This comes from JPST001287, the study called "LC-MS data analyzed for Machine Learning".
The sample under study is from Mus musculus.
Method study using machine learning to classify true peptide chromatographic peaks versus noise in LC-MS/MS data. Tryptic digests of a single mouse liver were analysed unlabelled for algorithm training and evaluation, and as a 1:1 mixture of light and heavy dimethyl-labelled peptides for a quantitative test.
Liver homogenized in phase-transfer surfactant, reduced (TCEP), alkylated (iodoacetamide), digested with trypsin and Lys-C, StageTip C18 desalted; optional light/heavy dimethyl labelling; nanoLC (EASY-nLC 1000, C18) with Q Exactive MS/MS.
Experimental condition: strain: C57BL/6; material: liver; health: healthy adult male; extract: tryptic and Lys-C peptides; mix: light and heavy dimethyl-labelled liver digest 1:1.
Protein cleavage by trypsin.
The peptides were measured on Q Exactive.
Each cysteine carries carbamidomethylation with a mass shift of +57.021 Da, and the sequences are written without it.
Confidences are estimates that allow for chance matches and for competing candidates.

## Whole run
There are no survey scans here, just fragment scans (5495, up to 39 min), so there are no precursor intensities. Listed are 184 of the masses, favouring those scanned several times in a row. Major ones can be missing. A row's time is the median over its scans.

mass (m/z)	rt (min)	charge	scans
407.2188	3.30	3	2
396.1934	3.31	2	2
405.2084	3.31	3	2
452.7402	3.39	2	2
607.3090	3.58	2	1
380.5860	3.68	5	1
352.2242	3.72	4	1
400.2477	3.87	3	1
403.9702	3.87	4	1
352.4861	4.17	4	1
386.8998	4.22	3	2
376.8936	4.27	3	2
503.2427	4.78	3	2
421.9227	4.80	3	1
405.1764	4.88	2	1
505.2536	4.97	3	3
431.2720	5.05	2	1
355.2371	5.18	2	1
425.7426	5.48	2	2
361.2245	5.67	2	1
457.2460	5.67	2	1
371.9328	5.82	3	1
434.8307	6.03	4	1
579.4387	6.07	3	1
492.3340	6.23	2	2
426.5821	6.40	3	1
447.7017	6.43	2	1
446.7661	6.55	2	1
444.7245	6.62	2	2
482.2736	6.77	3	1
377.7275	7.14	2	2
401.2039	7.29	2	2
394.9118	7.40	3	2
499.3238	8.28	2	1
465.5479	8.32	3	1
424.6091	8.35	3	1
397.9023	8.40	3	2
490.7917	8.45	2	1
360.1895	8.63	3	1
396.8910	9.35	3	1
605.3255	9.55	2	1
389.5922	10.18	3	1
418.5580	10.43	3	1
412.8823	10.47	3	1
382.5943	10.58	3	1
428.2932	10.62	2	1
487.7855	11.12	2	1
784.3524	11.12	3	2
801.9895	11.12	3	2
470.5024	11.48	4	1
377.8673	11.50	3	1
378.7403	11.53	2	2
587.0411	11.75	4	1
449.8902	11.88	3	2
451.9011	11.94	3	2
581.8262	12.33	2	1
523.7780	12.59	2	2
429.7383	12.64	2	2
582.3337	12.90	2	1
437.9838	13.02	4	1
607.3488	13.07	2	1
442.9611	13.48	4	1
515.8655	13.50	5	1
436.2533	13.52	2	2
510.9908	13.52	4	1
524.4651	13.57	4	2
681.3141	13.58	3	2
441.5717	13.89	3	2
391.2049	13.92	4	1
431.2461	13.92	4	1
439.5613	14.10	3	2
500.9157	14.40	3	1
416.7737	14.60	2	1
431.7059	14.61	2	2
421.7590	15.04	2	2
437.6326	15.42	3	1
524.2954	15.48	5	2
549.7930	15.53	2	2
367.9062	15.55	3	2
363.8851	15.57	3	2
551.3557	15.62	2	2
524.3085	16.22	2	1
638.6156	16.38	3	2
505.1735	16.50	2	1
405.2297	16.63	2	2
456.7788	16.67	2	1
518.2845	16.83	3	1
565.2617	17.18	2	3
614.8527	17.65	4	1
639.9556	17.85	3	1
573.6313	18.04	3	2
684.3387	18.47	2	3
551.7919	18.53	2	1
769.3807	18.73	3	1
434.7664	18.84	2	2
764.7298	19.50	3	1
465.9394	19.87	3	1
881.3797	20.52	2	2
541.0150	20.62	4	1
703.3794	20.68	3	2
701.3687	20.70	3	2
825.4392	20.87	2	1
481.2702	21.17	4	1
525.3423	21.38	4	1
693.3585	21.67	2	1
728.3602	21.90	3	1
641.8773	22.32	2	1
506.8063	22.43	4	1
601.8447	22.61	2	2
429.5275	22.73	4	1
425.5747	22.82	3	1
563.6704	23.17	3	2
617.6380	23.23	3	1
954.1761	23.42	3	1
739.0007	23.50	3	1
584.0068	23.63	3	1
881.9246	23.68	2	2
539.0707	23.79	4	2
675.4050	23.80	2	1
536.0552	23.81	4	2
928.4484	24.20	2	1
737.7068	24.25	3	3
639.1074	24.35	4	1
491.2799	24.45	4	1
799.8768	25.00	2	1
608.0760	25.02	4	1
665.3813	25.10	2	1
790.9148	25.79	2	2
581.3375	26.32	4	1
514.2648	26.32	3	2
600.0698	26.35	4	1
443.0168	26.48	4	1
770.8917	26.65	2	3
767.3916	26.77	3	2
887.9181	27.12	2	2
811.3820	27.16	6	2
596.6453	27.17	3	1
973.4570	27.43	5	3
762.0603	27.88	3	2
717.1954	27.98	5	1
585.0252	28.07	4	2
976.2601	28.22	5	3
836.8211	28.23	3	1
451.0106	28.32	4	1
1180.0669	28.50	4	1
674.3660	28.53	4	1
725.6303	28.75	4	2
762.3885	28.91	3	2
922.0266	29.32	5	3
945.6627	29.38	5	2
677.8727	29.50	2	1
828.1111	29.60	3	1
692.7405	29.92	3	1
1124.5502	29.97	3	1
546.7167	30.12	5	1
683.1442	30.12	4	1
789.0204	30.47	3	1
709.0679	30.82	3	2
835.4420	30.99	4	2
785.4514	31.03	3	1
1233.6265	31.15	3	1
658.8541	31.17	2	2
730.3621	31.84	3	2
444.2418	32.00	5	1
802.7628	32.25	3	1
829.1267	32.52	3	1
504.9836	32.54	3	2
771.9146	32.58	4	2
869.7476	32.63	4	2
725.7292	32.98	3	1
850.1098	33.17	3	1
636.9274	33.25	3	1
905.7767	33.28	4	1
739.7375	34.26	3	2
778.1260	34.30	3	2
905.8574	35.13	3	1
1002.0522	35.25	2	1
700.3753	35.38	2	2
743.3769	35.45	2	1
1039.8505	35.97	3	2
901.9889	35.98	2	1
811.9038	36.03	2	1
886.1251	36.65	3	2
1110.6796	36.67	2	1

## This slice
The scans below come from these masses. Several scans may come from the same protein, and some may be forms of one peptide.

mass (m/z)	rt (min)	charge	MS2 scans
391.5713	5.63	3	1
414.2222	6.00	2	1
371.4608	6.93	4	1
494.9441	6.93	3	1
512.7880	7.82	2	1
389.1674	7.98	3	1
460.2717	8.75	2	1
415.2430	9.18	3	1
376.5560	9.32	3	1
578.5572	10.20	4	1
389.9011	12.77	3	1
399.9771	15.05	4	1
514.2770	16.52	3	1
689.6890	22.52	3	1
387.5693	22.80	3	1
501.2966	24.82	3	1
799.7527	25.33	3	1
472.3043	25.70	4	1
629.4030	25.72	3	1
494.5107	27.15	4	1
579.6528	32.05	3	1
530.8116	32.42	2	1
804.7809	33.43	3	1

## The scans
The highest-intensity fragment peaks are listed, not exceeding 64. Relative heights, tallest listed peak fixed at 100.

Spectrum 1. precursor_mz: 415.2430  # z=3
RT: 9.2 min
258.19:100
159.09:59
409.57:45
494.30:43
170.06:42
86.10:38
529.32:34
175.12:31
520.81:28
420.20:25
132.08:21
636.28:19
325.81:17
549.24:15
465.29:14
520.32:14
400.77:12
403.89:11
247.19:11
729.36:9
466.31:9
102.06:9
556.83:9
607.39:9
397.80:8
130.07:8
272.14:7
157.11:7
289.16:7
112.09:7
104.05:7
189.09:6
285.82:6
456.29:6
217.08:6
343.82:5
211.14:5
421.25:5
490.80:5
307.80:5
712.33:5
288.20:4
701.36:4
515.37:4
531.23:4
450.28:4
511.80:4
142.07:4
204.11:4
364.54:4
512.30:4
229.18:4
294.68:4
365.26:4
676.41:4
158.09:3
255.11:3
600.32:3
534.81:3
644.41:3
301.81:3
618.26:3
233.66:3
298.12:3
Sequence: WQEK(+28.03)EAK(+28.03)LR - probable, 90%
Annotation: imm L/I (86.10), imm E (102.06), imm R-NH3 (112.09), y1-H2O (157.11), y1-NH3 (158.09), imm W (159.09), y1 (175.12), y4 2+ (258.19), y2 (288.20), b2-NH3 (298.12), y6 2+ (400.77), prec-NH3 3+ (409.57), y7-H2O 2+ (456.29), y7 2+ (465.29), y4 (515.37), y8-H2O 2+ (520.32), y8-NH3 2+ (520.81), y8 2+ (529.32), y5 (644.41), a5 (701.36), b5-NH3 (712.33), b5 (729.36)

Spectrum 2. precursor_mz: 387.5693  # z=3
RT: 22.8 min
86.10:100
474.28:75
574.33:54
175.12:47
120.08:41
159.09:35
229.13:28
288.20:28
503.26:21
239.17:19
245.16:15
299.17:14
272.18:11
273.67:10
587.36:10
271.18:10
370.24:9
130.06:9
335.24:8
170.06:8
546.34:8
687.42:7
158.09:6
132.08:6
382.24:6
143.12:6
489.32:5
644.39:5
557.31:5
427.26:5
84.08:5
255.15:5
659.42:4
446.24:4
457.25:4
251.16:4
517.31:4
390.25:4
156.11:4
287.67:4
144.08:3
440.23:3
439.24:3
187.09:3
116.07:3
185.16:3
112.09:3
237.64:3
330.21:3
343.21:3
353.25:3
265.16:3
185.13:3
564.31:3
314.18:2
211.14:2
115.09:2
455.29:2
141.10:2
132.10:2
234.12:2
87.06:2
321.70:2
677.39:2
Sequence: VK(+28.03)NFGIWLR - probable, 85% / anything else - outside chance, 15%
Annotation: imm L/I (86.10), imm N (87.06), imm R-NH3 (112.09), imm F (120.08), y1-NH3 (158.09), imm W (159.09), y1 (175.12), y3-NH3 2+ (229.13), y3 2+ (237.64), b2-NH3 (239.17), y2-NH3 (271.18), b5 2+ (287.67), y2 (288.20), y5-NH3 2+ (314.18), b3 (370.24), y3-NH3 (457.25), y3 (474.28), a4 (489.32), b4 (517.31), a5 (546.34), b5-NH3 (557.31), b5 (574.33), y4 (587.36), y5 (644.39), a6 (659.42), b6 (687.42)

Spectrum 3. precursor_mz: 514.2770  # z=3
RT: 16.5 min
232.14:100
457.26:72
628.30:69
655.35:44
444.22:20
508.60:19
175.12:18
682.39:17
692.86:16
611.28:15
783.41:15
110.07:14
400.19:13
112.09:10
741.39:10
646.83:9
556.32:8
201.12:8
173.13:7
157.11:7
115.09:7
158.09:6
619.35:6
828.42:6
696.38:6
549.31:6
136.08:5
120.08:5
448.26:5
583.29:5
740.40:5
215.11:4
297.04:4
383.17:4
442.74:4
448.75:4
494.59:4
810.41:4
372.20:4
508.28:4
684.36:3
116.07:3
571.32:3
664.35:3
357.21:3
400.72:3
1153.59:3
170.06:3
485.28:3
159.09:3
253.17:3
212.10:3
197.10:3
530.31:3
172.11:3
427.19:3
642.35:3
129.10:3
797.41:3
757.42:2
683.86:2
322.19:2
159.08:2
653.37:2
Sequence: RGGELDISLRPDGR - secure, 99%
Annotation: imm R-NH3 (112.09), y1-H2O (157.11), y1-NH3 (158.09), IS-CO internal (173.13), y1 (175.12), b2-NH3 (197.10), IS internal (201.12), y2-NH3 (215.11), y2 (232.14), y6 2+ (357.21), a4 (372.20), b4-NH3 (383.17), b4 (400.19), y7 2+ (400.72), y4-NH3 (427.19), y4 (444.22), y8-H2O 2+ (448.26), y8-NH3 2+ (448.75), y8 2+ (457.26), prec-H2O 3+ (508.28), prec-NH3 3+ (508.60), b10 2+ (549.31), y10 2+ (571.32), y5-NH3 (583.29), b6-NH3 (611.28), b6 (628.30), b12-NH3 2+ (646.83), b12 2+ (655.35), y12 2+ (664.35), b13 2+ (683.86), b13 2+ 13C (684.36), y13 2+ (692.86), y6-NH3 (696.38), b7 (741.39), y7-NH3 (783.41), b8-H2O (810.41), b8 (828.42)

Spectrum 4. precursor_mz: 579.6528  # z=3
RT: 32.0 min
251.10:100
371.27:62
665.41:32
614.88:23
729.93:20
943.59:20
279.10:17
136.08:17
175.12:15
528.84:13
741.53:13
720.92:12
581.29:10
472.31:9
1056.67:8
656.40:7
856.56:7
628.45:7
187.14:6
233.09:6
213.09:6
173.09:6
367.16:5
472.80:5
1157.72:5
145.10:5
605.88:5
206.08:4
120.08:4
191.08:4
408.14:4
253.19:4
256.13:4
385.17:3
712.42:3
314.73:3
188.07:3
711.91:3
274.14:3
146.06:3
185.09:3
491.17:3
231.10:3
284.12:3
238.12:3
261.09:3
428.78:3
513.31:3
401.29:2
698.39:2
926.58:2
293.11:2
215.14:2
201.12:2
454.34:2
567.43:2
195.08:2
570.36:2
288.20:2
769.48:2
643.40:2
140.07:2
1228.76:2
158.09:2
Sequence: DYETATLSDIK(+28.03)ALIR - probable, 90%
Annotation: imm Y (136.08), TA-CO internal (145.10), y1-NH3 (158.09), TA internal (173.09), y1 (175.12), TL-CO internal (187.14), LS internal (201.12), ET-H2O internal (213.09), TL internal (215.14), ET internal (231.10), a2 (251.10), TAT-H2O internal (256.13), b2-H2O (261.09), TAT internal (274.14), b2 (279.10), y2 (288.20), YE internal (293.11), y5 2+ (314.73), y6 2+ (371.27), y3 (401.29), b3 (408.14), y7 2+ (428.78), IK(+28.03)AL internal (454.34), b4-H2O (491.17), y9 2+ (528.84), y10-H2O 2+ (570.36), y11-H2O 2+ (605.88), y11 2+ (614.88), y5 (628.45), y12-H2O 2+ (656.40), y12 2+ (665.41), y13-H2O 2+ (720.92), y13 2+ (729.93), y6 (741.53), y7 (856.56), y8 (943.59), y9 (1056.67), y10 (1157.72), y11 (1228.76)

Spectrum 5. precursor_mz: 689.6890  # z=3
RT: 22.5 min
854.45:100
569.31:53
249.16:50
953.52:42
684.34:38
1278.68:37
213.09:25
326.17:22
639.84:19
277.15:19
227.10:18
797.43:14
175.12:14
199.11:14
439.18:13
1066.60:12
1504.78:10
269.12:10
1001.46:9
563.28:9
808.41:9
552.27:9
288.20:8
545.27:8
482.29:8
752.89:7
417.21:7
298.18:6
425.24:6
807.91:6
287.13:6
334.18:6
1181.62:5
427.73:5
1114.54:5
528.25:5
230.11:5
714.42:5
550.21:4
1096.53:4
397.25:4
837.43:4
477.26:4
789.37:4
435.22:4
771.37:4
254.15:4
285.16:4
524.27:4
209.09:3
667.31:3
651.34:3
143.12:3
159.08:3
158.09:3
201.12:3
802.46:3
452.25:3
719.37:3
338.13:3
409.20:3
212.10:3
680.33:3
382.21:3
Sequence: YLGTQPEPDIVGLDSGHIR - secure, 99%
Annotation: y1-NH3 (158.09), GT internal (159.08), y1 (175.12), PE-CO internal (199.11), PE-H2O internal (209.09), TQ-H2O internal (212.10), PD internal (213.09), PE internal (227.10), TQ internal (230.11), a2 (249.16), GTQ-H2O internal (269.12), b2 (277.15), y5 2+ (285.16), GTQ internal (287.13), y2 (288.20), PDI internal (326.17), b3 (334.18), b4-H2O (417.21), PDIV internal (425.24), y8 2+ (427.73), b4 (435.22), PEPD internal (439.18), y9 2+ (477.26), y4 (482.29), b5-H2O (545.27), PEPDI internal (552.27), b5 (563.28), y5 (569.31), y12 2+ (639.84), PEPDIV internal (651.34), y6-NH3 (667.31), y6 (684.34), y14 2+ (752.89), b7-H2O (771.37), b7 (789.37), y7 (797.43), y15-H2O 2+ (807.91), y15-NH3 2+ (808.41), y8-NH3 (837.43), y8 (854.45), y9 (953.52), b9 (1001.46), y10 (1066.60), b10-H2O (1096.53), b10 (1114.54), y11 (1181.62), y12 (1278.68), y14 (1504.78)

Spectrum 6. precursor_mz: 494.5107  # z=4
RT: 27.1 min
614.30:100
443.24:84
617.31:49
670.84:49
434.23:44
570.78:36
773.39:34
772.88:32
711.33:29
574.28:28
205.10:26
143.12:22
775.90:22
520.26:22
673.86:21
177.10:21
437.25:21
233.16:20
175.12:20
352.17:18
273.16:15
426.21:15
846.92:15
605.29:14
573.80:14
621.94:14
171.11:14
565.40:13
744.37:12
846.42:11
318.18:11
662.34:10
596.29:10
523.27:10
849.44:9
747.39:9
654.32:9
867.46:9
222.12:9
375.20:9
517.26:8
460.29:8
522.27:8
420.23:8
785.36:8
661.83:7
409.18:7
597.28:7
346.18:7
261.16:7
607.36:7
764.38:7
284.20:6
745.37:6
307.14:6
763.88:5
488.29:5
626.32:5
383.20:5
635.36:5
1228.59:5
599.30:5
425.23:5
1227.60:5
Sequence: LGIFGFLSTGDK(+28.03)HMPGNR - probable, 90%
Annotation: a2 (143.12), b2 (171.11), y1 (175.12), FG-CO internal (177.10), FG internal (205.10), y4 2+ (222.12), IF-CO internal (233.16), IF internal (261.16), b3 (284.20), GIF internal (318.18), y3 (346.18), FGF internal (352.17), GIFG internal (375.20), y4-H2O (425.23), y4-NH3 (426.21), y7 2+ (434.23), y4 (443.24), a5 (460.29), b5 (488.29), y9 2+ (520.26), y10 2+ (570.78), y5 (574.28), y11-H2O 2+ (605.29), y11 2+ (614.30), b6 (635.36), y12-H2O 2+ (661.83), y12-H2O 2+ 13C (662.34), y12 2+ (670.84), y6 (711.33), y13 2+ (744.37), y14-H2O 2+ (763.88), y14-NH3 2+ (764.38), y14 2+ (772.88), y14 2+ 13C (773.39), y15 2+ (846.42), y15 2+ 13C (846.92), y7 (867.46), y11 (1227.60), y11 13C (1228.59)

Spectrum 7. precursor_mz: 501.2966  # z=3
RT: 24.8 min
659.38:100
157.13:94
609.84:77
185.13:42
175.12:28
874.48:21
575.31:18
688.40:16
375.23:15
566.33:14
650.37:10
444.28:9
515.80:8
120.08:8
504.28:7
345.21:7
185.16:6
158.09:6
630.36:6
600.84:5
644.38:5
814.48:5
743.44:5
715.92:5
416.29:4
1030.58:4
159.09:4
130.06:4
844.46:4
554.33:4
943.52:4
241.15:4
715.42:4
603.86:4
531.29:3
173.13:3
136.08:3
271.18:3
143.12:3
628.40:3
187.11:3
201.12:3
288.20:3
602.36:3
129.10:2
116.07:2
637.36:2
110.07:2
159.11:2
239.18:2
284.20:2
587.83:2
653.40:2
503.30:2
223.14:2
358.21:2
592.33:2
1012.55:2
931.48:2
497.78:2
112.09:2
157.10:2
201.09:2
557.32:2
Sequence: ALVSTK(+28.03)WLAESIR - probable, 90%
Annotation: imm R-NH3 (112.09), a2 (157.13), y1-NH3 (158.09), imm W (159.09), VS-CO internal (159.11), SI-CO internal (173.13), y1 (175.12), b2 (185.13), VS internal (187.11), AE internal (201.09), SI internal (201.12), y2-NH3 (271.18), b3 (284.20), y2 (288.20), STK(+28.03) internal (345.21), y3-NH3 (358.21), y3 (375.23), VSTK(+28.03) internal (444.28), y4 (504.28), y8 2+ (515.80), STK(+28.03)W internal (531.29), y9-H2O 2+ (557.32), y9 2+ (566.33), y5 (575.31), y10-H2O 2+ (600.84), y10 2+ (609.84), b6 (628.40), y11-H2O 2+ (650.37), y11 2+ (659.38), y6 (688.40), y12 2+ (715.92), b7 (814.48), y7 (874.48)

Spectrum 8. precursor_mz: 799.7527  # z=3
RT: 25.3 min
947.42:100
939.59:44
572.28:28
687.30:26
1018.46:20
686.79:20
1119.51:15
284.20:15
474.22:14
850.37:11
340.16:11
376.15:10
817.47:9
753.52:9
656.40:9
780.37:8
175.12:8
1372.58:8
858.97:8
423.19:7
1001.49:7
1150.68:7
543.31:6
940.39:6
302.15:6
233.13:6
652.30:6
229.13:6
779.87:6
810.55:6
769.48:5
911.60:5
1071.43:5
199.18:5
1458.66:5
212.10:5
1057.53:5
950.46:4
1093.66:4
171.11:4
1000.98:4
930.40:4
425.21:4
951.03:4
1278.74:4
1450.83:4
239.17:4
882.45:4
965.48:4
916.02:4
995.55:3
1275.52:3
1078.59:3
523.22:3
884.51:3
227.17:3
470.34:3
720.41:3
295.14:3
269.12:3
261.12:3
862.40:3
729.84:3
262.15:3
Sequence: GLILTVK(+28.03)GEPGGQTAPYDFYSR - probable, 85% / anything else - outside chance, 15%
Annotation: b2 (171.11), y1 (175.12), LI-CO internal (199.18), PGG internal (212.10), LI internal (227.17), PY-CO internal (233.13), PY internal (261.12), y2 (262.15), b3 (284.20), PGGQ internal (340.16), PYD internal (376.15), y3 (425.21), LTVK(+28.03) internal (470.34), y7 2+ (474.22), PYDF internal (523.22), y4 (572.28), y5 (687.30), y13 2+ (729.84), b7 (753.52), b8 (810.55), y6 (850.37), a9 (911.60), y7-NH3 (930.40), b9 (939.59), y7 (947.42), y17 2+ (950.46), y18 2+ (1000.98), y18 2+ 13C (1001.49), y8 (1018.46), y19 2+ (1057.53), b11 (1093.66), y9 (1119.51), b12 (1150.68), b13 (1278.74), b15 (1450.83), y13 (1458.66)

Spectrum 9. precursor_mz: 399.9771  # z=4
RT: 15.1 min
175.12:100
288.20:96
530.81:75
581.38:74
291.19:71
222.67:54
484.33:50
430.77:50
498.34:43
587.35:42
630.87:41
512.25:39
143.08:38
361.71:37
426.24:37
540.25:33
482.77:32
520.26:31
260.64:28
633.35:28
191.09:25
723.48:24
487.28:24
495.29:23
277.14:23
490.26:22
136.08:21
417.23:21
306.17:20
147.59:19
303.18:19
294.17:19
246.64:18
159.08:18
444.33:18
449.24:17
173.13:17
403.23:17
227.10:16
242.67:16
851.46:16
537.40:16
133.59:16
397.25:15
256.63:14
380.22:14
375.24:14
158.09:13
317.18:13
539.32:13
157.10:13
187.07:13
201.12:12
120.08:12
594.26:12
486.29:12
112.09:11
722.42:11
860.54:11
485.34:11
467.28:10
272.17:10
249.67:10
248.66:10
Sequence: HRPELIEYDK(+28.03)LR - probable, 90%
Annotation: imm R-NH3 (112.09), imm Y (136.08), b2 2+ (147.59), y1-NH3 (158.09), y1 (175.12), y3 2+ (222.67), PE internal (227.10), b4 2+ (260.64), b2-NH3 (277.14), y2 (288.20), b2 (294.17), b5 2+ (317.18), y5 2+ (361.71), y6-H2O 2+ (417.23), y6 2+ (426.24), y3 (444.33), y7 2+ (482.77), y11 3+ (487.28), b4 (520.26), y8-NH3 2+ (530.81), y8 2+ (539.32), b5 (633.35), y5 (722.42), y6 (851.46)

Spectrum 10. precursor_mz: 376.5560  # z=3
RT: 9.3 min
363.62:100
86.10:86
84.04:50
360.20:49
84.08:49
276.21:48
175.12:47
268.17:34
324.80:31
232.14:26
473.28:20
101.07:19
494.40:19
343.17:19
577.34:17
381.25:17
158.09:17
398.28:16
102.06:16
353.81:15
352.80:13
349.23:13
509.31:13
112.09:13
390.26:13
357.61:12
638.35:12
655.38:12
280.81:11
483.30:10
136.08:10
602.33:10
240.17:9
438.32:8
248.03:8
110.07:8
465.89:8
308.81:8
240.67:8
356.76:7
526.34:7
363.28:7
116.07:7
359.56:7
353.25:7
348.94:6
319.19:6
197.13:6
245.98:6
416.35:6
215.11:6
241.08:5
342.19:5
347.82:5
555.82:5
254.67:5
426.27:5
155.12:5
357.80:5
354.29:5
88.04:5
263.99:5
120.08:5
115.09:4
Sequence: QK(+28.03)LQELQGR - probable, 90%
Annotation: imm E-H2O (84.04), imm L/I (86.10), a1 (101.07), imm E (102.06), imm R-NH3 (112.09), y1-NH3 (158.09), y1 (175.12), y2-NH3 (215.11), y2 (232.14), b4-H2O 2+ (254.67), b2-NH3 (268.17), b5-H2O 2+ (319.19), y3-H2O (342.19), y3-NH3 (343.17), y3 (360.20), b3-NH3 (381.25), b3 (398.28), y4 (473.28), b4-NH3 (509.31), b4 (526.34), y5 (602.33), b5-NH3 (638.35), b5 (655.38)

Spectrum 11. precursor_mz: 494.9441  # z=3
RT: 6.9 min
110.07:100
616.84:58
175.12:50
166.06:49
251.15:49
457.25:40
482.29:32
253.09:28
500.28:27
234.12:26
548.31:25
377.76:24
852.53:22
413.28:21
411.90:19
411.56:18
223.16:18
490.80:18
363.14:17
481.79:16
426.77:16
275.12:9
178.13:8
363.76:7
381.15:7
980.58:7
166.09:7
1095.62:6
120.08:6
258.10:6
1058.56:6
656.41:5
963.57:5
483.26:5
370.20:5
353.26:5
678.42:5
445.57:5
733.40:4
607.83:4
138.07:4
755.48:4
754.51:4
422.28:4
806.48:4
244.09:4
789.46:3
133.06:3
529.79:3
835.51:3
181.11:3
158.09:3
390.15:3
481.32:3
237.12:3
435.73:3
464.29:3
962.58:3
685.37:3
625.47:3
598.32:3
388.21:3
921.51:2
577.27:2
Sequence: IHHDQPVK(+28.03)PLDR - probable, 90%
Annotation: imm H (110.07), y1-NH3 (158.09), y1 (175.12), a2 (223.16), DQ internal (244.09), b2 (251.15), HD internal (253.09), HH internal (275.12), PVK(+28.03) internal (353.26), b3-H2O (370.20), HDQ internal (381.15), b3 (388.21), HHD internal (390.15), y10 3+ (411.56), y10 3+ 13C (411.90), y7 2+ (426.77), y11 3+ (457.25), y8-H2O 2+ (481.79), y8-NH3 2+ (482.29), y4-NH3 (483.26), y8 2+ (490.80), y4 (500.28), y9 2+ (548.31), y10-H2O 2+ (607.83), y10 2+ (616.84), y5 (656.41), PVK(+28.03)PLD internal (678.42), y11 2+ (685.37), y6 (755.48), y7 (852.53), y8-H2O (962.58), y8-NH3 (963.57), y8 (980.58), y9 (1095.62)

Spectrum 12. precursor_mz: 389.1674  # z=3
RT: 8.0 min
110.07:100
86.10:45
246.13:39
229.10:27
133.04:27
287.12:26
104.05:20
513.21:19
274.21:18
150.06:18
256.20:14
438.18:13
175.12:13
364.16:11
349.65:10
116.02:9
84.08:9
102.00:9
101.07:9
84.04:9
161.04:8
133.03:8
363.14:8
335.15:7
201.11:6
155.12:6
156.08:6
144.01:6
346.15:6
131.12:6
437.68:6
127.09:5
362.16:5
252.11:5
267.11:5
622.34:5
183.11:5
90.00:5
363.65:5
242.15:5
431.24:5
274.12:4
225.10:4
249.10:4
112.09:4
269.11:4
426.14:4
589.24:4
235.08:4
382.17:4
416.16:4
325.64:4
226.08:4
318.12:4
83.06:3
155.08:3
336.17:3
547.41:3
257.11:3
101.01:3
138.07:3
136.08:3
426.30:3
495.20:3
Sequence: CLQNHPEHM - secure, 99%
Annotation: imm E-H2O (84.04), imm L/I (86.10), imm Q (101.07), imm M (104.05), imm H (110.07), a1 (133.04), y1 (150.06), LQ internal (242.15), a2 (246.13), EH-H2O internal (249.10), NH internal (252.11), y4 2+ (257.11), EH internal (267.11), y2-H2O (269.11), b2 (274.12), y2 (287.12), y5 2+ (325.64), HPE-H2O internal (346.15), HPE internal (364.16), y3 (416.16), y7-H2O 2+ (437.68), y7-NH3 2+ (438.18), y4-H2O (495.20), y4 (513.21)

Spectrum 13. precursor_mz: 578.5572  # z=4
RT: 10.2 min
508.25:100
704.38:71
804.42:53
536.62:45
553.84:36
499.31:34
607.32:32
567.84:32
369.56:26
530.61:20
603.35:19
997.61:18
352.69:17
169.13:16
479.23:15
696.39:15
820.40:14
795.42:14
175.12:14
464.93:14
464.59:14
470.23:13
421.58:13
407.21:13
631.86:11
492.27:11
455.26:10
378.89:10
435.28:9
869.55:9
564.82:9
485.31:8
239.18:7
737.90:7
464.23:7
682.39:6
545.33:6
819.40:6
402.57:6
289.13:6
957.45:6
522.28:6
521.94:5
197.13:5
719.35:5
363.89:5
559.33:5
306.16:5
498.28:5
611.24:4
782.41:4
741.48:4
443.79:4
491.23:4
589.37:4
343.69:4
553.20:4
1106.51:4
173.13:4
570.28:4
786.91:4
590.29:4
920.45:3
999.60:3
Sequence: VK(+28.03)EK(+28.03)TVQQHAGETDPVTTMR - probable, 85% / anything else - outside chance, 15%
Annotation: PV-CO internal (169.13), y1 (175.12), PV internal (197.13), b2-NH3 (239.18), y2-NH3 (289.13), y2 (306.16), y6-H2O 2+ (343.69), y6 2+ (352.69), b9 3+ (378.89), b10 3+ (402.57), y3 (407.21), b11 3+ (421.58), b7 2+ (435.28), b12 3+ (464.59), b12 3+ 13C (464.93), K(+28.03)TVQ internal (485.31), y4-NH3 (491.23), b13 3+ (498.28), b8 2+ (499.31), y4 (508.25), b14 3+ (536.62), b9-NH3 2+ (559.33), b9 2+ (567.84), y5-NH3 (590.29), b10 2+ (603.35), y5 (607.32), b11 2+ (631.86), b12 2+ (696.39), y6 (704.38), b13-H2O 2+ (737.90), b6 (741.48), b14-H2O 2+ (795.42), b14 2+ (804.42), y7 (819.40), b7 (869.55), y8 (920.45), b8 (997.61), y10 (1106.51)

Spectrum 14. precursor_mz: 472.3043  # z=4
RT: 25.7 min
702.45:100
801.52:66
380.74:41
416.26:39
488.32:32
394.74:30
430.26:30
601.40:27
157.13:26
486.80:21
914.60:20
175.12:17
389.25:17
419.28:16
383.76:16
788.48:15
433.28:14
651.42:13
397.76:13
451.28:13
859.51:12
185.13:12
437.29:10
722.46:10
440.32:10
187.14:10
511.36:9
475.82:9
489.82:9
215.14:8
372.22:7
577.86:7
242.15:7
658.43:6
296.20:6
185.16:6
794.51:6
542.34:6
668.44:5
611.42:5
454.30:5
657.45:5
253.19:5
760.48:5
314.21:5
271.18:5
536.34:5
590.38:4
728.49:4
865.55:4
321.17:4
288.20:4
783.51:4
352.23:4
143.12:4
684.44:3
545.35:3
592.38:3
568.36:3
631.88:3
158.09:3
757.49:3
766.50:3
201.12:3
Sequence: LAGLLK(+28.03)PGGHLVTLVTLR - probable, 85% / anything else - outside chance, 15%
Annotation: a2 (157.13), y1-NH3 (158.09), y1 (175.12), b2 (185.13), TL-CO internal (187.14), VT internal (201.12), TL internal (215.14), b3 (242.15), y2-NH3 (271.18), y2 (288.20), LVT-H2O internal (296.20), LVT internal (314.21), y3-NH3 (372.22), y3 (389.25), GLLK(+28.03) internal (440.32), b10 2+ (486.80), y4 (488.32), y5 (601.40), y12 2+ (631.88), y6-H2O (684.44), y6 (702.45), y7-H2O (783.51), y7 (801.52), y8 (914.60)

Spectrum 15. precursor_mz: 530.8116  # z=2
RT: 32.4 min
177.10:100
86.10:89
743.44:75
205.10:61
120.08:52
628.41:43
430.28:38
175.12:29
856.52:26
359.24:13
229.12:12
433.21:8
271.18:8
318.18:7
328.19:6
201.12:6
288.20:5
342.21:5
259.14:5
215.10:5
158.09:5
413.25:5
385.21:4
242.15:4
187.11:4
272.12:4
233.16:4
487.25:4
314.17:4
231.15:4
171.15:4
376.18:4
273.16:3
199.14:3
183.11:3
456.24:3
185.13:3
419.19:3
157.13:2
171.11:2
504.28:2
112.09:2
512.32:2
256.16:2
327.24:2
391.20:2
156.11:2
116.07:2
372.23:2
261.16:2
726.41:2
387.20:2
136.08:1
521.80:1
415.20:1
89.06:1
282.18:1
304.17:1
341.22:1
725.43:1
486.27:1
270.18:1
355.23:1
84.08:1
Sequence: GFLDVVAALR - secure, 99%
Annotation: imm L/I (86.10), imm R-NH3 (112.09), imm F (120.08), AL-CO internal (157.13), y1-NH3 (158.09), VA internal (171.11), VV-CO internal (171.15), y1 (175.12), a2 (177.10), AL internal (185.13), DV-CO internal (187.11), VV internal (199.14), LD-CO internal (201.12), b2 (205.10), DV internal (215.10), LD internal (229.12), FL-CO internal (233.16), VAA internal (242.15), AAL internal (256.16), FL internal (261.16), VVA internal (270.18), y2-NH3 (271.18), y2 (288.20), DVV internal (314.17), b3 (318.18), LDV internal (328.19), VVAA internal (341.22), y3-NH3 (342.21), VAAL internal (355.23), y3 (359.24), y7 2+ (372.23), FLD internal (376.18), DVVA internal (385.21), y4-NH3 (413.25), b4-H2O (415.20), y4 (430.28), b4 (433.21), y5-NH3 (512.32), prec-H2O 2+ (521.80), y6 (628.41), y7-H2O (725.43), y7-NH3 (726.41), y7 (743.44), y8 (856.52)

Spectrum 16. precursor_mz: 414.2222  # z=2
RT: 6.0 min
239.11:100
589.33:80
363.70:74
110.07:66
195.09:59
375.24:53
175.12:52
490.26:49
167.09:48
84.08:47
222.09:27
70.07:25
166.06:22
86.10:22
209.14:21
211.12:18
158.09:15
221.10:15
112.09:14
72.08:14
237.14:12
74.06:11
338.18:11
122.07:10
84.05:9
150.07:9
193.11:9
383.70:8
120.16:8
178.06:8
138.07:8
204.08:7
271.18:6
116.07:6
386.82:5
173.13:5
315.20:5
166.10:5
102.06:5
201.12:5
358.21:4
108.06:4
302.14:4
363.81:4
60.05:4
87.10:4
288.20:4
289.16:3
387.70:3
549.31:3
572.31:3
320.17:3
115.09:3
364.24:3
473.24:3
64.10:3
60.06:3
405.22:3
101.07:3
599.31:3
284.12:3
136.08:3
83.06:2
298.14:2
Sequence: THVDSLR - secure, 99%
Annotation: imm S (60.05), imm V (72.08), a1 (74.06), imm L/I (86.10), imm H (110.07), imm R-NH3 (112.09), y1-NH3 (158.09), SL-CO internal (173.13), y1 (175.12), SL internal (201.12), HV-CO internal (209.14), a2 (211.12), b2-H2O (221.10), HV internal (237.14), b2 (239.11), y2-NH3 (271.18), VDS-H2O internal (284.12), y2 (288.20), VDS internal (302.14), b3-H2O (320.17), b3 (338.18), y3-NH3 (358.21), y6 2+ (363.70), y3 (375.24), prec-H2O 2+ (405.22), y4-NH3 (473.24), y4 (490.26), y5-NH3 (572.31), y5 (589.33)

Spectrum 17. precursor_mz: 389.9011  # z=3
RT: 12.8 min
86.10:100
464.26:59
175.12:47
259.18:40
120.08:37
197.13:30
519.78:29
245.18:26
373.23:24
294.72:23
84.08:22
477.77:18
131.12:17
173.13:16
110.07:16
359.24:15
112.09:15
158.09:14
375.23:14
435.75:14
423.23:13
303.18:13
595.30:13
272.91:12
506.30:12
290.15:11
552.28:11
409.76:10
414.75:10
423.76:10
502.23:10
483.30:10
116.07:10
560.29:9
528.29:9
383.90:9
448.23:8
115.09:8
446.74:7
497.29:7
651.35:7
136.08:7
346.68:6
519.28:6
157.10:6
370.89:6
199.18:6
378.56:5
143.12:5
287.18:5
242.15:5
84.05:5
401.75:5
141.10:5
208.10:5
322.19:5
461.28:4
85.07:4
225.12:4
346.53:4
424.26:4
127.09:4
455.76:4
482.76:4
Sequence: GK(+28.03)FK(+28.03)VETFR - probable, 90%
Annotation: imm E-H2O (84.05), imm R-NH3 (112.09), imm F (120.08), y1-NH3 (158.09), y1 (175.12), b2-NH3 (197.13), b4 2+ (259.18), y2 (322.19), y8 3+ (370.89), b6 2+ (373.23), prec-H2O 3+ (383.90), b7-H2O 2+ (414.75), y3 (423.23), b7 2+ (423.76), y7 2+ (477.77), b8 2+ (497.29), y4 (552.28), y5 (651.35)

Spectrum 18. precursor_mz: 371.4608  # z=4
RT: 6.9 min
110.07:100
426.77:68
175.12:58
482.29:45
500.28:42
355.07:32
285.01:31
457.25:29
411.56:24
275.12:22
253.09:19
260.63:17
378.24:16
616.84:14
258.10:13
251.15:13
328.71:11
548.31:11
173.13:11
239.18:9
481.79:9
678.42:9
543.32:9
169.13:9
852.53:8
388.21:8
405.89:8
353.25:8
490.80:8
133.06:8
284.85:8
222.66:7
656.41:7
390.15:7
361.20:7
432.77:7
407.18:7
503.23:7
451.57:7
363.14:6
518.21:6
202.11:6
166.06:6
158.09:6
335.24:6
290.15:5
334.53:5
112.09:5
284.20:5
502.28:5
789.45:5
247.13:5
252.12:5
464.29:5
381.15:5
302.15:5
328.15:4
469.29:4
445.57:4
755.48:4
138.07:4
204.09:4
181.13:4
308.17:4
Same neutral mass as scan 11, at another charge and at about the same time. Shared peaks include that scan's y6, y7, y7 2+, y8 2+, y9 2+, y10 2+, y10 3+ and y11 3+.
Sequence: IHHDQPVK(+28.03)PLDR - probable, 90%
Annotation: imm H (110.07), imm R-NH3 (112.09), y1-NH3 (158.09), y1 (175.12), HH-CO internal (247.13), b2 (251.15), b4 2+ (252.12), HD internal (253.09), HH internal (275.12), y7 3+ (284.85), y2 (290.15), y5 2+ (328.71), PVK(+28.03) internal (353.25), y6 2+ (378.24), HDQ internal (381.15), b3 (388.21), HHD internal (390.15), y10 3+ (411.56), y7 2+ (426.77), y11 3+ (457.25), y8-H2O 2+ (481.79), y8-NH3 2+ (482.29), y8 2+ (490.80), y4 (500.28), b4 (503.23), HHDQ internal (518.21), y9 2+ (548.31), y10 2+ (616.84), y5 (656.41), PVK(+28.03)PLD internal (678.42), y6 (755.48), y7 (852.53)

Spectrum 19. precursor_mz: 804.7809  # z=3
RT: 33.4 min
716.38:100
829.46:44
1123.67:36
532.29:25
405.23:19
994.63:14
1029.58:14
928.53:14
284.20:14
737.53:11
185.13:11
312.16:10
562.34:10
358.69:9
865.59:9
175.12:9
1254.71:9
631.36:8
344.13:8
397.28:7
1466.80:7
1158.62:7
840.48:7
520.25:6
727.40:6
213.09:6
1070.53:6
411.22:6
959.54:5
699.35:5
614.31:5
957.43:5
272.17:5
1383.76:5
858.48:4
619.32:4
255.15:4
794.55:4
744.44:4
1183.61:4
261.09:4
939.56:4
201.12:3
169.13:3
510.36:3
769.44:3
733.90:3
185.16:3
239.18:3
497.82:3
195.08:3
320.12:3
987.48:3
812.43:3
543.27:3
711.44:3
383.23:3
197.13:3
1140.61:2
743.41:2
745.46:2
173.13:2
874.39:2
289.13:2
Sequence: ALVILAK(+28.03)GAEEMETVIPVDVMR - probable, 85% / anything else - outside chance, 15%
Annotation: PV-CO internal (169.13), TV-CO internal (173.13), y1 (175.12), b2 (185.13), PV internal (197.13), TV internal (201.12), EM internal (261.09), b3 (284.20), y2-NH3 (289.13), PVD internal (312.16), y6 2+ (358.69), b4 (397.28), y3 (405.23), PVDV internal (411.22), b10 2+ (497.82), b5 (510.36), y4 (520.25), b11 2+ (562.34), y5 (619.32), y6-NH3 (699.35), y6 (716.38), b14-H2O 2+ (733.90), b7 (737.53), b8 (794.55), y7-NH3 (812.43), y7 (829.46), b9 (865.59), y8 (928.53), b10 (994.63), y9 (1029.58), b11 (1123.67), y10-H2O (1140.61), y10 (1158.62), b12 (1254.71), b13 (1383.76), b14-H2O (1466.80)

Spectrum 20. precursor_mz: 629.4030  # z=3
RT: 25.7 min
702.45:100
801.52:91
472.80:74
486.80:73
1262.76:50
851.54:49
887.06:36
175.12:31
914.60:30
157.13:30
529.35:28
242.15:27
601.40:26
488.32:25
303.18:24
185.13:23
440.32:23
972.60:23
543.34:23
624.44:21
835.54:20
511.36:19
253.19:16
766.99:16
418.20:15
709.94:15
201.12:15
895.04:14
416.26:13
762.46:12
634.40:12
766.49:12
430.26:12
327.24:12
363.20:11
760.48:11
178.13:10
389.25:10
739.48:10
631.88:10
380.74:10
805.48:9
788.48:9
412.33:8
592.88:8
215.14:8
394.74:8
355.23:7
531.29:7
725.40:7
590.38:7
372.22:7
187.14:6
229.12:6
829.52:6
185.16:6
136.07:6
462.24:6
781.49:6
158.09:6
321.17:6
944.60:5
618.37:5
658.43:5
The same neutral mass as scan 14, at another charge and at about the same time. Shared peaks include scan 14's y1, y3, y4, y5, y6, y7, y8 and y12 2+.
Sequence: LAGLLK(+28.03)PGGHLVTLVTLR - probable, 90%
Annotation: a2 (157.13), y1-NH3 (158.09), y1 (175.12), b2 (185.13), TL-CO internal (187.14), VT internal (201.12), TL internal (215.14), b3 (242.15), a4 (327.24), b4 (355.23), y3-NH3 (372.22), y3 (389.25), GLLK(+28.03) internal (440.32), PGGHL internal (462.24), b10 2+ (486.80), y4 (488.32), b11 2+ (543.34), b12 2+ (592.88), y5 (601.40), b6 (624.44), y12 2+ (631.88), b13-H2O 2+ (634.40), y6 (702.45), y13 2+ (709.94), y14 2+ (766.49), y14 2+ 13C (766.99), y7 (801.52), b9 (835.54), y16 2+ (851.54), y17 2+ (887.06), y8 (914.60), a10 (944.60), b10 (972.60), y12 (1262.76)

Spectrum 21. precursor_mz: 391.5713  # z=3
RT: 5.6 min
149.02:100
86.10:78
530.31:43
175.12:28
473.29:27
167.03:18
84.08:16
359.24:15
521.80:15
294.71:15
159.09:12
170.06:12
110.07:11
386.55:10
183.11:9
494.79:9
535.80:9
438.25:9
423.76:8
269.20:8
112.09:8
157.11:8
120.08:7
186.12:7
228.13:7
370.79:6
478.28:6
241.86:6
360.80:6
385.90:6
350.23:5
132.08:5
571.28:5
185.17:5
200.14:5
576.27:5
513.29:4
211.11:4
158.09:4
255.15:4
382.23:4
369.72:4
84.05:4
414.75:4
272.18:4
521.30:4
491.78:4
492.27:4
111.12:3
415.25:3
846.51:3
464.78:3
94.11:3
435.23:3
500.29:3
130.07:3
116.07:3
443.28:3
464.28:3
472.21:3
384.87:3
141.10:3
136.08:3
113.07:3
Sequence: LNVEEK(+28.03)K(+28.03)TR - probable, 90%
Annotation: imm E-H2O (84.05), imm L/I (86.10), imm R-NH3 (112.09), y1-H2O (157.11), y1-NH3 (158.09), y1 (175.12), a2 (200.14), b2-NH3 (211.11), b2 (228.13), y4 2+ (294.71), y5-H2O 2+ (350.23), y5 2+ (359.24), prec-NH3 3+ (385.90), y6-H2O 2+ (414.75), y6 2+ (423.76), y7-H2O 2+ (464.28), y7-NH3 2+ (464.78), y7 2+ (473.29), y8-H2O 2+ (521.30), y8-NH3 2+ (521.80), y8 2+ (530.31), y6 (846.51)

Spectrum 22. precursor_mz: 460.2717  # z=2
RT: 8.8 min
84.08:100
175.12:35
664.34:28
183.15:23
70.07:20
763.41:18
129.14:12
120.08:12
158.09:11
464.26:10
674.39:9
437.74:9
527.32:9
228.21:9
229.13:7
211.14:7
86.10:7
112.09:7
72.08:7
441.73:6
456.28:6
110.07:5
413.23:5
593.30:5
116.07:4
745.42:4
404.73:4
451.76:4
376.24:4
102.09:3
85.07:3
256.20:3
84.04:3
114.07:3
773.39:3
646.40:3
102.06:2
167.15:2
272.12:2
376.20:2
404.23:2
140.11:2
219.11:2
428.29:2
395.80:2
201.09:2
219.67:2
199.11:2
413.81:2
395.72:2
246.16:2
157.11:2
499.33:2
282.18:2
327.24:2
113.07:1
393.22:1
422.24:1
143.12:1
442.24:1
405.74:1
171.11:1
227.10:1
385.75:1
Sequence: (+28.03)-KVAEAFAR - probable, 85% / anything else - outside chance, 15%
Annotation: imm V (72.08), imm E-H2O (84.04), imm K-NH3 (84.08), imm E (102.06), imm R-NH3 (112.09), imm F (120.08), a1 (129.14), VA-CO internal (143.12), y1-H2O (157.11), y1-NH3 (158.09), VA internal (171.11), y1 (175.12), AE internal (201.09), AF internal (219.11), a2 (228.21), y2-NH3 (229.13), y2 (246.16), b2 (256.20), AEA internal (272.12), b3 (327.24), y3-NH3 (376.20), y3 (393.22), a4 (428.29), prec-NH3 2+ (451.76), b4 (456.28), y4 (464.26), a5 (499.33), b5 (527.32), y5 (593.30), y6 (664.34), b6 (674.39), b7 (745.42), y7 (763.41)

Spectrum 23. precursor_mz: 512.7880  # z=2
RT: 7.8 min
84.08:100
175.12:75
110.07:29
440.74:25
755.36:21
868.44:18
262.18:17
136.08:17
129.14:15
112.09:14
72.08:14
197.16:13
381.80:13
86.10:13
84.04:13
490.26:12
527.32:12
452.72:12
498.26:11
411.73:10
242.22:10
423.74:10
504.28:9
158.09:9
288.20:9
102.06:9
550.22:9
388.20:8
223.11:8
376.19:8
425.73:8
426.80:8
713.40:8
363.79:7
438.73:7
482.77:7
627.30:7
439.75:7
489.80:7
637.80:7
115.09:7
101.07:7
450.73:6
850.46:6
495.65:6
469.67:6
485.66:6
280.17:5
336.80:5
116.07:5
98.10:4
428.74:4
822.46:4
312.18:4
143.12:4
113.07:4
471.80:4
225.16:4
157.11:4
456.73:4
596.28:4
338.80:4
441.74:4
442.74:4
Sequence: (+28.03)-KIQEWHR - probable, 90%
Annotation: imm E-H2O (84.04), imm K-NH3 (84.08), imm L/I (86.10), imm Q (101.07), imm E (102.06), imm H (110.07), imm R-NH3 (112.09), a1 (129.14), y1-H2O (157.11), y1-NH3 (158.09), y1 (175.12), a2 (242.22), y2 (312.18), b6 2+ (425.73), y3 (498.26), prec-NH3 2+ (504.28), b4 (527.32), y4 (627.30), b5 (713.40), y5 (755.36), a6 (822.46), b6 (850.46), y6 (868.44)

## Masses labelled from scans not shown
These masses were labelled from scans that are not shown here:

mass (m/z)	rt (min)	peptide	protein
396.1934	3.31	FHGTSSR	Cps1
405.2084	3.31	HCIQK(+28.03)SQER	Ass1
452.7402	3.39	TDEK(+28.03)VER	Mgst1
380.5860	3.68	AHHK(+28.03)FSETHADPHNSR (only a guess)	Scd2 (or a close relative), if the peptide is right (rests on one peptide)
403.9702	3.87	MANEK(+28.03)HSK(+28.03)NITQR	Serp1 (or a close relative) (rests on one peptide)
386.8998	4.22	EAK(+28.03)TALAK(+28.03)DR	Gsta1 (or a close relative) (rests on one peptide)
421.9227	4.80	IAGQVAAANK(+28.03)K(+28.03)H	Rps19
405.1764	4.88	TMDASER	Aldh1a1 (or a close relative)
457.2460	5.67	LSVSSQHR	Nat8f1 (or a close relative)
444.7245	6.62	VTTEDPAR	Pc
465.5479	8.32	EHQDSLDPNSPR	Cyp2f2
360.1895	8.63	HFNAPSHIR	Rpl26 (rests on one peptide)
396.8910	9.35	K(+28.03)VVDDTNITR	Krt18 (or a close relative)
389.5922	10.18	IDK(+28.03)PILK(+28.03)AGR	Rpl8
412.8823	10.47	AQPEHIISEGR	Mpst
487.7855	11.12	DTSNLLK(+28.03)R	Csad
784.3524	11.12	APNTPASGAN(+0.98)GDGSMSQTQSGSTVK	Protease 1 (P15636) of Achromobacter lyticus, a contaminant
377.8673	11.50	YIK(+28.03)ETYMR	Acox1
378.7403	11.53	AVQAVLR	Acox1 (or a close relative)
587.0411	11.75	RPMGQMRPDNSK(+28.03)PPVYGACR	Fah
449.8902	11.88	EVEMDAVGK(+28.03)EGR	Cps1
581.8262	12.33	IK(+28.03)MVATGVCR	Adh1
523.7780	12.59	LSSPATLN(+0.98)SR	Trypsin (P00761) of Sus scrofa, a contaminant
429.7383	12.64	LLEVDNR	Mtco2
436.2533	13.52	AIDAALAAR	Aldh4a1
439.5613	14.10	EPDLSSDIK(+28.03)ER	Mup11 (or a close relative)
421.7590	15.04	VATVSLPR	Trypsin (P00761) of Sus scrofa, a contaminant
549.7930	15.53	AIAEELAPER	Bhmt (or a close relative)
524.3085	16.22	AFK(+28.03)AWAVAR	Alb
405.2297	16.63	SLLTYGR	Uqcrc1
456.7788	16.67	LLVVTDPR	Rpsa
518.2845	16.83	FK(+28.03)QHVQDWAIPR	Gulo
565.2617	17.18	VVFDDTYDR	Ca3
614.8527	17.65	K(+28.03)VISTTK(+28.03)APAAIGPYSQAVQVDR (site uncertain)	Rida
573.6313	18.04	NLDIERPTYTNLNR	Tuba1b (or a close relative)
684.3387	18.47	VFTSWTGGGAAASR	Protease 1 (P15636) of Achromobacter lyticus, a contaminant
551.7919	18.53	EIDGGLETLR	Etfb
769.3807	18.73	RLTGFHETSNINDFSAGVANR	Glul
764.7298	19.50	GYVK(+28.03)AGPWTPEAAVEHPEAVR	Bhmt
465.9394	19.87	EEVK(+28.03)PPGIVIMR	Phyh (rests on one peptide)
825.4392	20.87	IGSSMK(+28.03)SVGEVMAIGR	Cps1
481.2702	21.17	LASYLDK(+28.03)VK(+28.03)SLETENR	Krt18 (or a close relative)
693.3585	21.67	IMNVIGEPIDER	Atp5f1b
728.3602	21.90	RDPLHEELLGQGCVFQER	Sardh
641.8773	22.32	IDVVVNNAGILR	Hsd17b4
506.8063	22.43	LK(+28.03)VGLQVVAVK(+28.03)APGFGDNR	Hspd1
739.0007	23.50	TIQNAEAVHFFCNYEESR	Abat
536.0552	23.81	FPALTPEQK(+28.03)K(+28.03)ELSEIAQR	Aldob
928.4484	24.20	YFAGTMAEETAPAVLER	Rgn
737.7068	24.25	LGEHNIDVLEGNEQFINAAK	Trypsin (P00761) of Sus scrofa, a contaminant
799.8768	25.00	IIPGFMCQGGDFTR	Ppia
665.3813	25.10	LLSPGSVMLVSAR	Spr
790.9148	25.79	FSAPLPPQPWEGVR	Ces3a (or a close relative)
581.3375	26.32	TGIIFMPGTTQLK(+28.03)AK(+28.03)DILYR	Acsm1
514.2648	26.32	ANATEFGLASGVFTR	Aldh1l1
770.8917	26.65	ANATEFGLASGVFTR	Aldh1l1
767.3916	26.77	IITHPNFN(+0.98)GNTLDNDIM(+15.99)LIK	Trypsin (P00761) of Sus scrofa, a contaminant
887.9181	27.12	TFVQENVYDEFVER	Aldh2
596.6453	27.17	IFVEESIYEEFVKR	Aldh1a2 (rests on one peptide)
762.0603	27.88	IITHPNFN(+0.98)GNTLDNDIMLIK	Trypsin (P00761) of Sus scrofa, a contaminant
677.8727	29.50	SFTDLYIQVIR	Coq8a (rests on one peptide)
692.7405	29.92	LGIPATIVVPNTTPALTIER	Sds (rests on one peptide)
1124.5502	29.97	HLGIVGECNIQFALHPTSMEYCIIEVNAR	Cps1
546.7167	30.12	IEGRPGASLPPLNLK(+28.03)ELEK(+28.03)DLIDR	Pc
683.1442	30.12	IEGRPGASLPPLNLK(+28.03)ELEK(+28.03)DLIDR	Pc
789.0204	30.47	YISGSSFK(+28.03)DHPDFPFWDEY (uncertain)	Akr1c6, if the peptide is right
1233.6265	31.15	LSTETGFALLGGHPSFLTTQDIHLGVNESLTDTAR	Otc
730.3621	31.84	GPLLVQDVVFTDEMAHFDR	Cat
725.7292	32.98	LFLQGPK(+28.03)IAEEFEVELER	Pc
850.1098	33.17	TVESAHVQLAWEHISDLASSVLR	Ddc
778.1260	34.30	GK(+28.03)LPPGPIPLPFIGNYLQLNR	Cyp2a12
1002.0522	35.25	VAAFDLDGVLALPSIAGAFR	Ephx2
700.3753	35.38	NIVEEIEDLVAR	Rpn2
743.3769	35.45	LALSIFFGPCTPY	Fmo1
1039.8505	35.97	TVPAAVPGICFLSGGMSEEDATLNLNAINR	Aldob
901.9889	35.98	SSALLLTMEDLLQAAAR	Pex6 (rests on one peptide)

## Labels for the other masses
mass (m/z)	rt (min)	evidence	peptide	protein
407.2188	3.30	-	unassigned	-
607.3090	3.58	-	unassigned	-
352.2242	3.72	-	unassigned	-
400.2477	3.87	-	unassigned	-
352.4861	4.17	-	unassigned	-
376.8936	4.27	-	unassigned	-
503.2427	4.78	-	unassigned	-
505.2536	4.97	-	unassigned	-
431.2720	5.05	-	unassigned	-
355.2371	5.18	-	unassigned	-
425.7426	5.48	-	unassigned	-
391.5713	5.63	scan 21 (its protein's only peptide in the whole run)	LNVEEK(+28.03)K(+28.03)TR	G3bp1 (or a close relative) (rests on one peptide)
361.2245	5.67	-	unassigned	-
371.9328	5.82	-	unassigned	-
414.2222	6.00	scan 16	THVDSLR	Apoa1
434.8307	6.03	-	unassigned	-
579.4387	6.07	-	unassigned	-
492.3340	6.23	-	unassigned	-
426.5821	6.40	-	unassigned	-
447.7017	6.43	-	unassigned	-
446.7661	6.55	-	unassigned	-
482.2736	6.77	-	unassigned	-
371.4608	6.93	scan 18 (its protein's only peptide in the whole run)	IHHDQPVK(+28.03)PLDR	Ugt2a3 (or a close relative) (rests on one peptide)
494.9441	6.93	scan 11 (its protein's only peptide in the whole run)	IHHDQPVK(+28.03)PLDR	Ugt2a3 (or a close relative) (rests on one peptide)
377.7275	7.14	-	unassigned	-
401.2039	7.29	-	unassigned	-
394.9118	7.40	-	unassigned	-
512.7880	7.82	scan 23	(+28.03)-KIQEWHR	Ces3a (or a close relative)
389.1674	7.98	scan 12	CLQNHPEHM	Gpd1
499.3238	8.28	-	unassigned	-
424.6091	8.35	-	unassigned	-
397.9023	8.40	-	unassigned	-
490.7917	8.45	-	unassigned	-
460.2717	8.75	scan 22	(+28.03)-KVAEAFAR	Gpd1
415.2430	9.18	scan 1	WQEK(+28.03)EAK(+28.03)LR	Inmt
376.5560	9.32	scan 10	QK(+28.03)LQELQGR	Apoa1
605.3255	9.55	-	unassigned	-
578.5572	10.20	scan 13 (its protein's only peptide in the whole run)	VK(+28.03)EK(+28.03)TVQQHAGETDPVTTMR	Hagh (rests on one peptide)
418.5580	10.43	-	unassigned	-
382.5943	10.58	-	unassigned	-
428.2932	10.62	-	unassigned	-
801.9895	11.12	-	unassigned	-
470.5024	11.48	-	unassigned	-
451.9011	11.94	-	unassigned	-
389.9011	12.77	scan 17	GK(+28.03)FK(+28.03)VETFR	Pebp1
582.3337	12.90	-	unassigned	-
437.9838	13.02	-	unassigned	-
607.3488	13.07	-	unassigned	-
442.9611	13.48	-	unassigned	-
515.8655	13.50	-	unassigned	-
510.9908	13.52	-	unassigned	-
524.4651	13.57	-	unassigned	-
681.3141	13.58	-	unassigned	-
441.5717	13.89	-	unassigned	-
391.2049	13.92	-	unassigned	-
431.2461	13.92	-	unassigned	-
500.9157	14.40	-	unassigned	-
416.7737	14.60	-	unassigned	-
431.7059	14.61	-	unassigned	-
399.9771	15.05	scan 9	HRPELIEYDK(+28.03)LR	Actn4
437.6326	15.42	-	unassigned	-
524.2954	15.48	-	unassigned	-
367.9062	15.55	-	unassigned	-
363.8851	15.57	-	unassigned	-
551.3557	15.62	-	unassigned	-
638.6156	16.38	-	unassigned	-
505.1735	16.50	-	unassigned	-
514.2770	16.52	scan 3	RGGELDISLRPDGR	Pbld1
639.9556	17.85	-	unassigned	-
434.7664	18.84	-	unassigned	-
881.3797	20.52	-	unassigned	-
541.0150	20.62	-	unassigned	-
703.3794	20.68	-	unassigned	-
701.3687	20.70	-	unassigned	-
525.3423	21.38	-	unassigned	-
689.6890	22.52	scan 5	YLGTQPEPDIVGLDSGHIR	Tst
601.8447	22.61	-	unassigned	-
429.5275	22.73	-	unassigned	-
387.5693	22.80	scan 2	VK(+28.03)NFGIWLR	Rpl18a
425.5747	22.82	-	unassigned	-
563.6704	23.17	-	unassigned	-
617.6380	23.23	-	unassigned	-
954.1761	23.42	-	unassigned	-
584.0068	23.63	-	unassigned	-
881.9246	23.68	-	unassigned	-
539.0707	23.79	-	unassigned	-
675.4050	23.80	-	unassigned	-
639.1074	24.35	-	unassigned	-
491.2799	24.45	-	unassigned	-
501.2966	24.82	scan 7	ALVSTK(+28.03)WLAESIR	Tst
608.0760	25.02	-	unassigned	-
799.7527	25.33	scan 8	GLILTVK(+28.03)GEPGGQTAPYDFYSR	Pbld1
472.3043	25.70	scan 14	LAGLLK(+28.03)PGGHLVTLVTLR	Inmt
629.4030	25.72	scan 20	LAGLLK(+28.03)PGGHLVTLVTLR	Inmt
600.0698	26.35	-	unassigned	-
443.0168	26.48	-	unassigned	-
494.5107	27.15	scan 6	LGIFGFLSTGDK(+28.03)HMPGNR	Ces3a (or a close relative)
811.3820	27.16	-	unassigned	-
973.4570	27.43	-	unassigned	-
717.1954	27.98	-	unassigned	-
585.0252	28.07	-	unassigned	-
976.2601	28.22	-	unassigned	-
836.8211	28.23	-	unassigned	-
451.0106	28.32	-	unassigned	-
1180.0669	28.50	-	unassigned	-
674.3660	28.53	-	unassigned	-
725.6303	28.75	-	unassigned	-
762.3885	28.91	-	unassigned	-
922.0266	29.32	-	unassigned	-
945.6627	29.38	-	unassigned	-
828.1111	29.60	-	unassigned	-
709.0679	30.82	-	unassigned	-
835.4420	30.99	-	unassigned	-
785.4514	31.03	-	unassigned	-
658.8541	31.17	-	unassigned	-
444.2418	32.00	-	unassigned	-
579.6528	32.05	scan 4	DYETATLSDIK(+28.03)ALIR	Actn4
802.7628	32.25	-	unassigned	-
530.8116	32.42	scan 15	GFLDVVAALR	Ces3a (or a close relative)
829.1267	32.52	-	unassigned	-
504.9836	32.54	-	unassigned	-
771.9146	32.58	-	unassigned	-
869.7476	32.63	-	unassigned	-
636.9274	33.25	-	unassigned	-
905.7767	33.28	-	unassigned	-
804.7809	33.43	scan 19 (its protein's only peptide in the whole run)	ALVILAK(+28.03)GAEEMETVIPVDVMR	Park7 (rests on one peptide)
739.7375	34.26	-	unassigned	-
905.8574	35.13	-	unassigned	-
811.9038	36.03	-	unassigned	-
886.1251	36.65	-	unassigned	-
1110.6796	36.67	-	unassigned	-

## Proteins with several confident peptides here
- Scans 1, 14 and 20: 2 peptides of Indolethylamine N-methyltransferase (Inmt, P40936). These scans cover residues 125-133 and 184-201 of its 264 residues.
- Scans 3 and 8: 2 peptides of Phenazine biosynthesis-like domain-containing protein 1 (Pbld1, Q9DCG6). These scans cover residues 195-216 and 258-271 of its 288 residues.
- Scans 4 and 9: 2 peptides of Alpha-actinin-4 (Actn4, P57780). These scans cover residues 206-217 and 441-455 of its 912 residues.
- Scans 5 and 7: 2 peptides of Thiosulfate sulfurtransferase (Tst, P52196). These scans cover residues 9-21 and 188-206 of its 297 residues.
- Scans 6, 15 and 23: 3 peptides of Carboxylesterase 3A (Ces3a, Q63880). These scans cover residues 183-210 and 554-560 of its 571 residues. Each could also come from a close relative.
- Scans 10 and 16: 2 peptides of Apolipoprotein A-I (Apoa1, Q00623). These scans cover residues 155-163 and 177-183 of its 264 residues.
- Scans 12 and 22: 2 peptides of Glycerol-3-phosphate dehydrogenase [NAD(+)], cytoplasmic (Gpd1, P13707). These scans cover residues 272-279 and 341-349 of its 349 residues.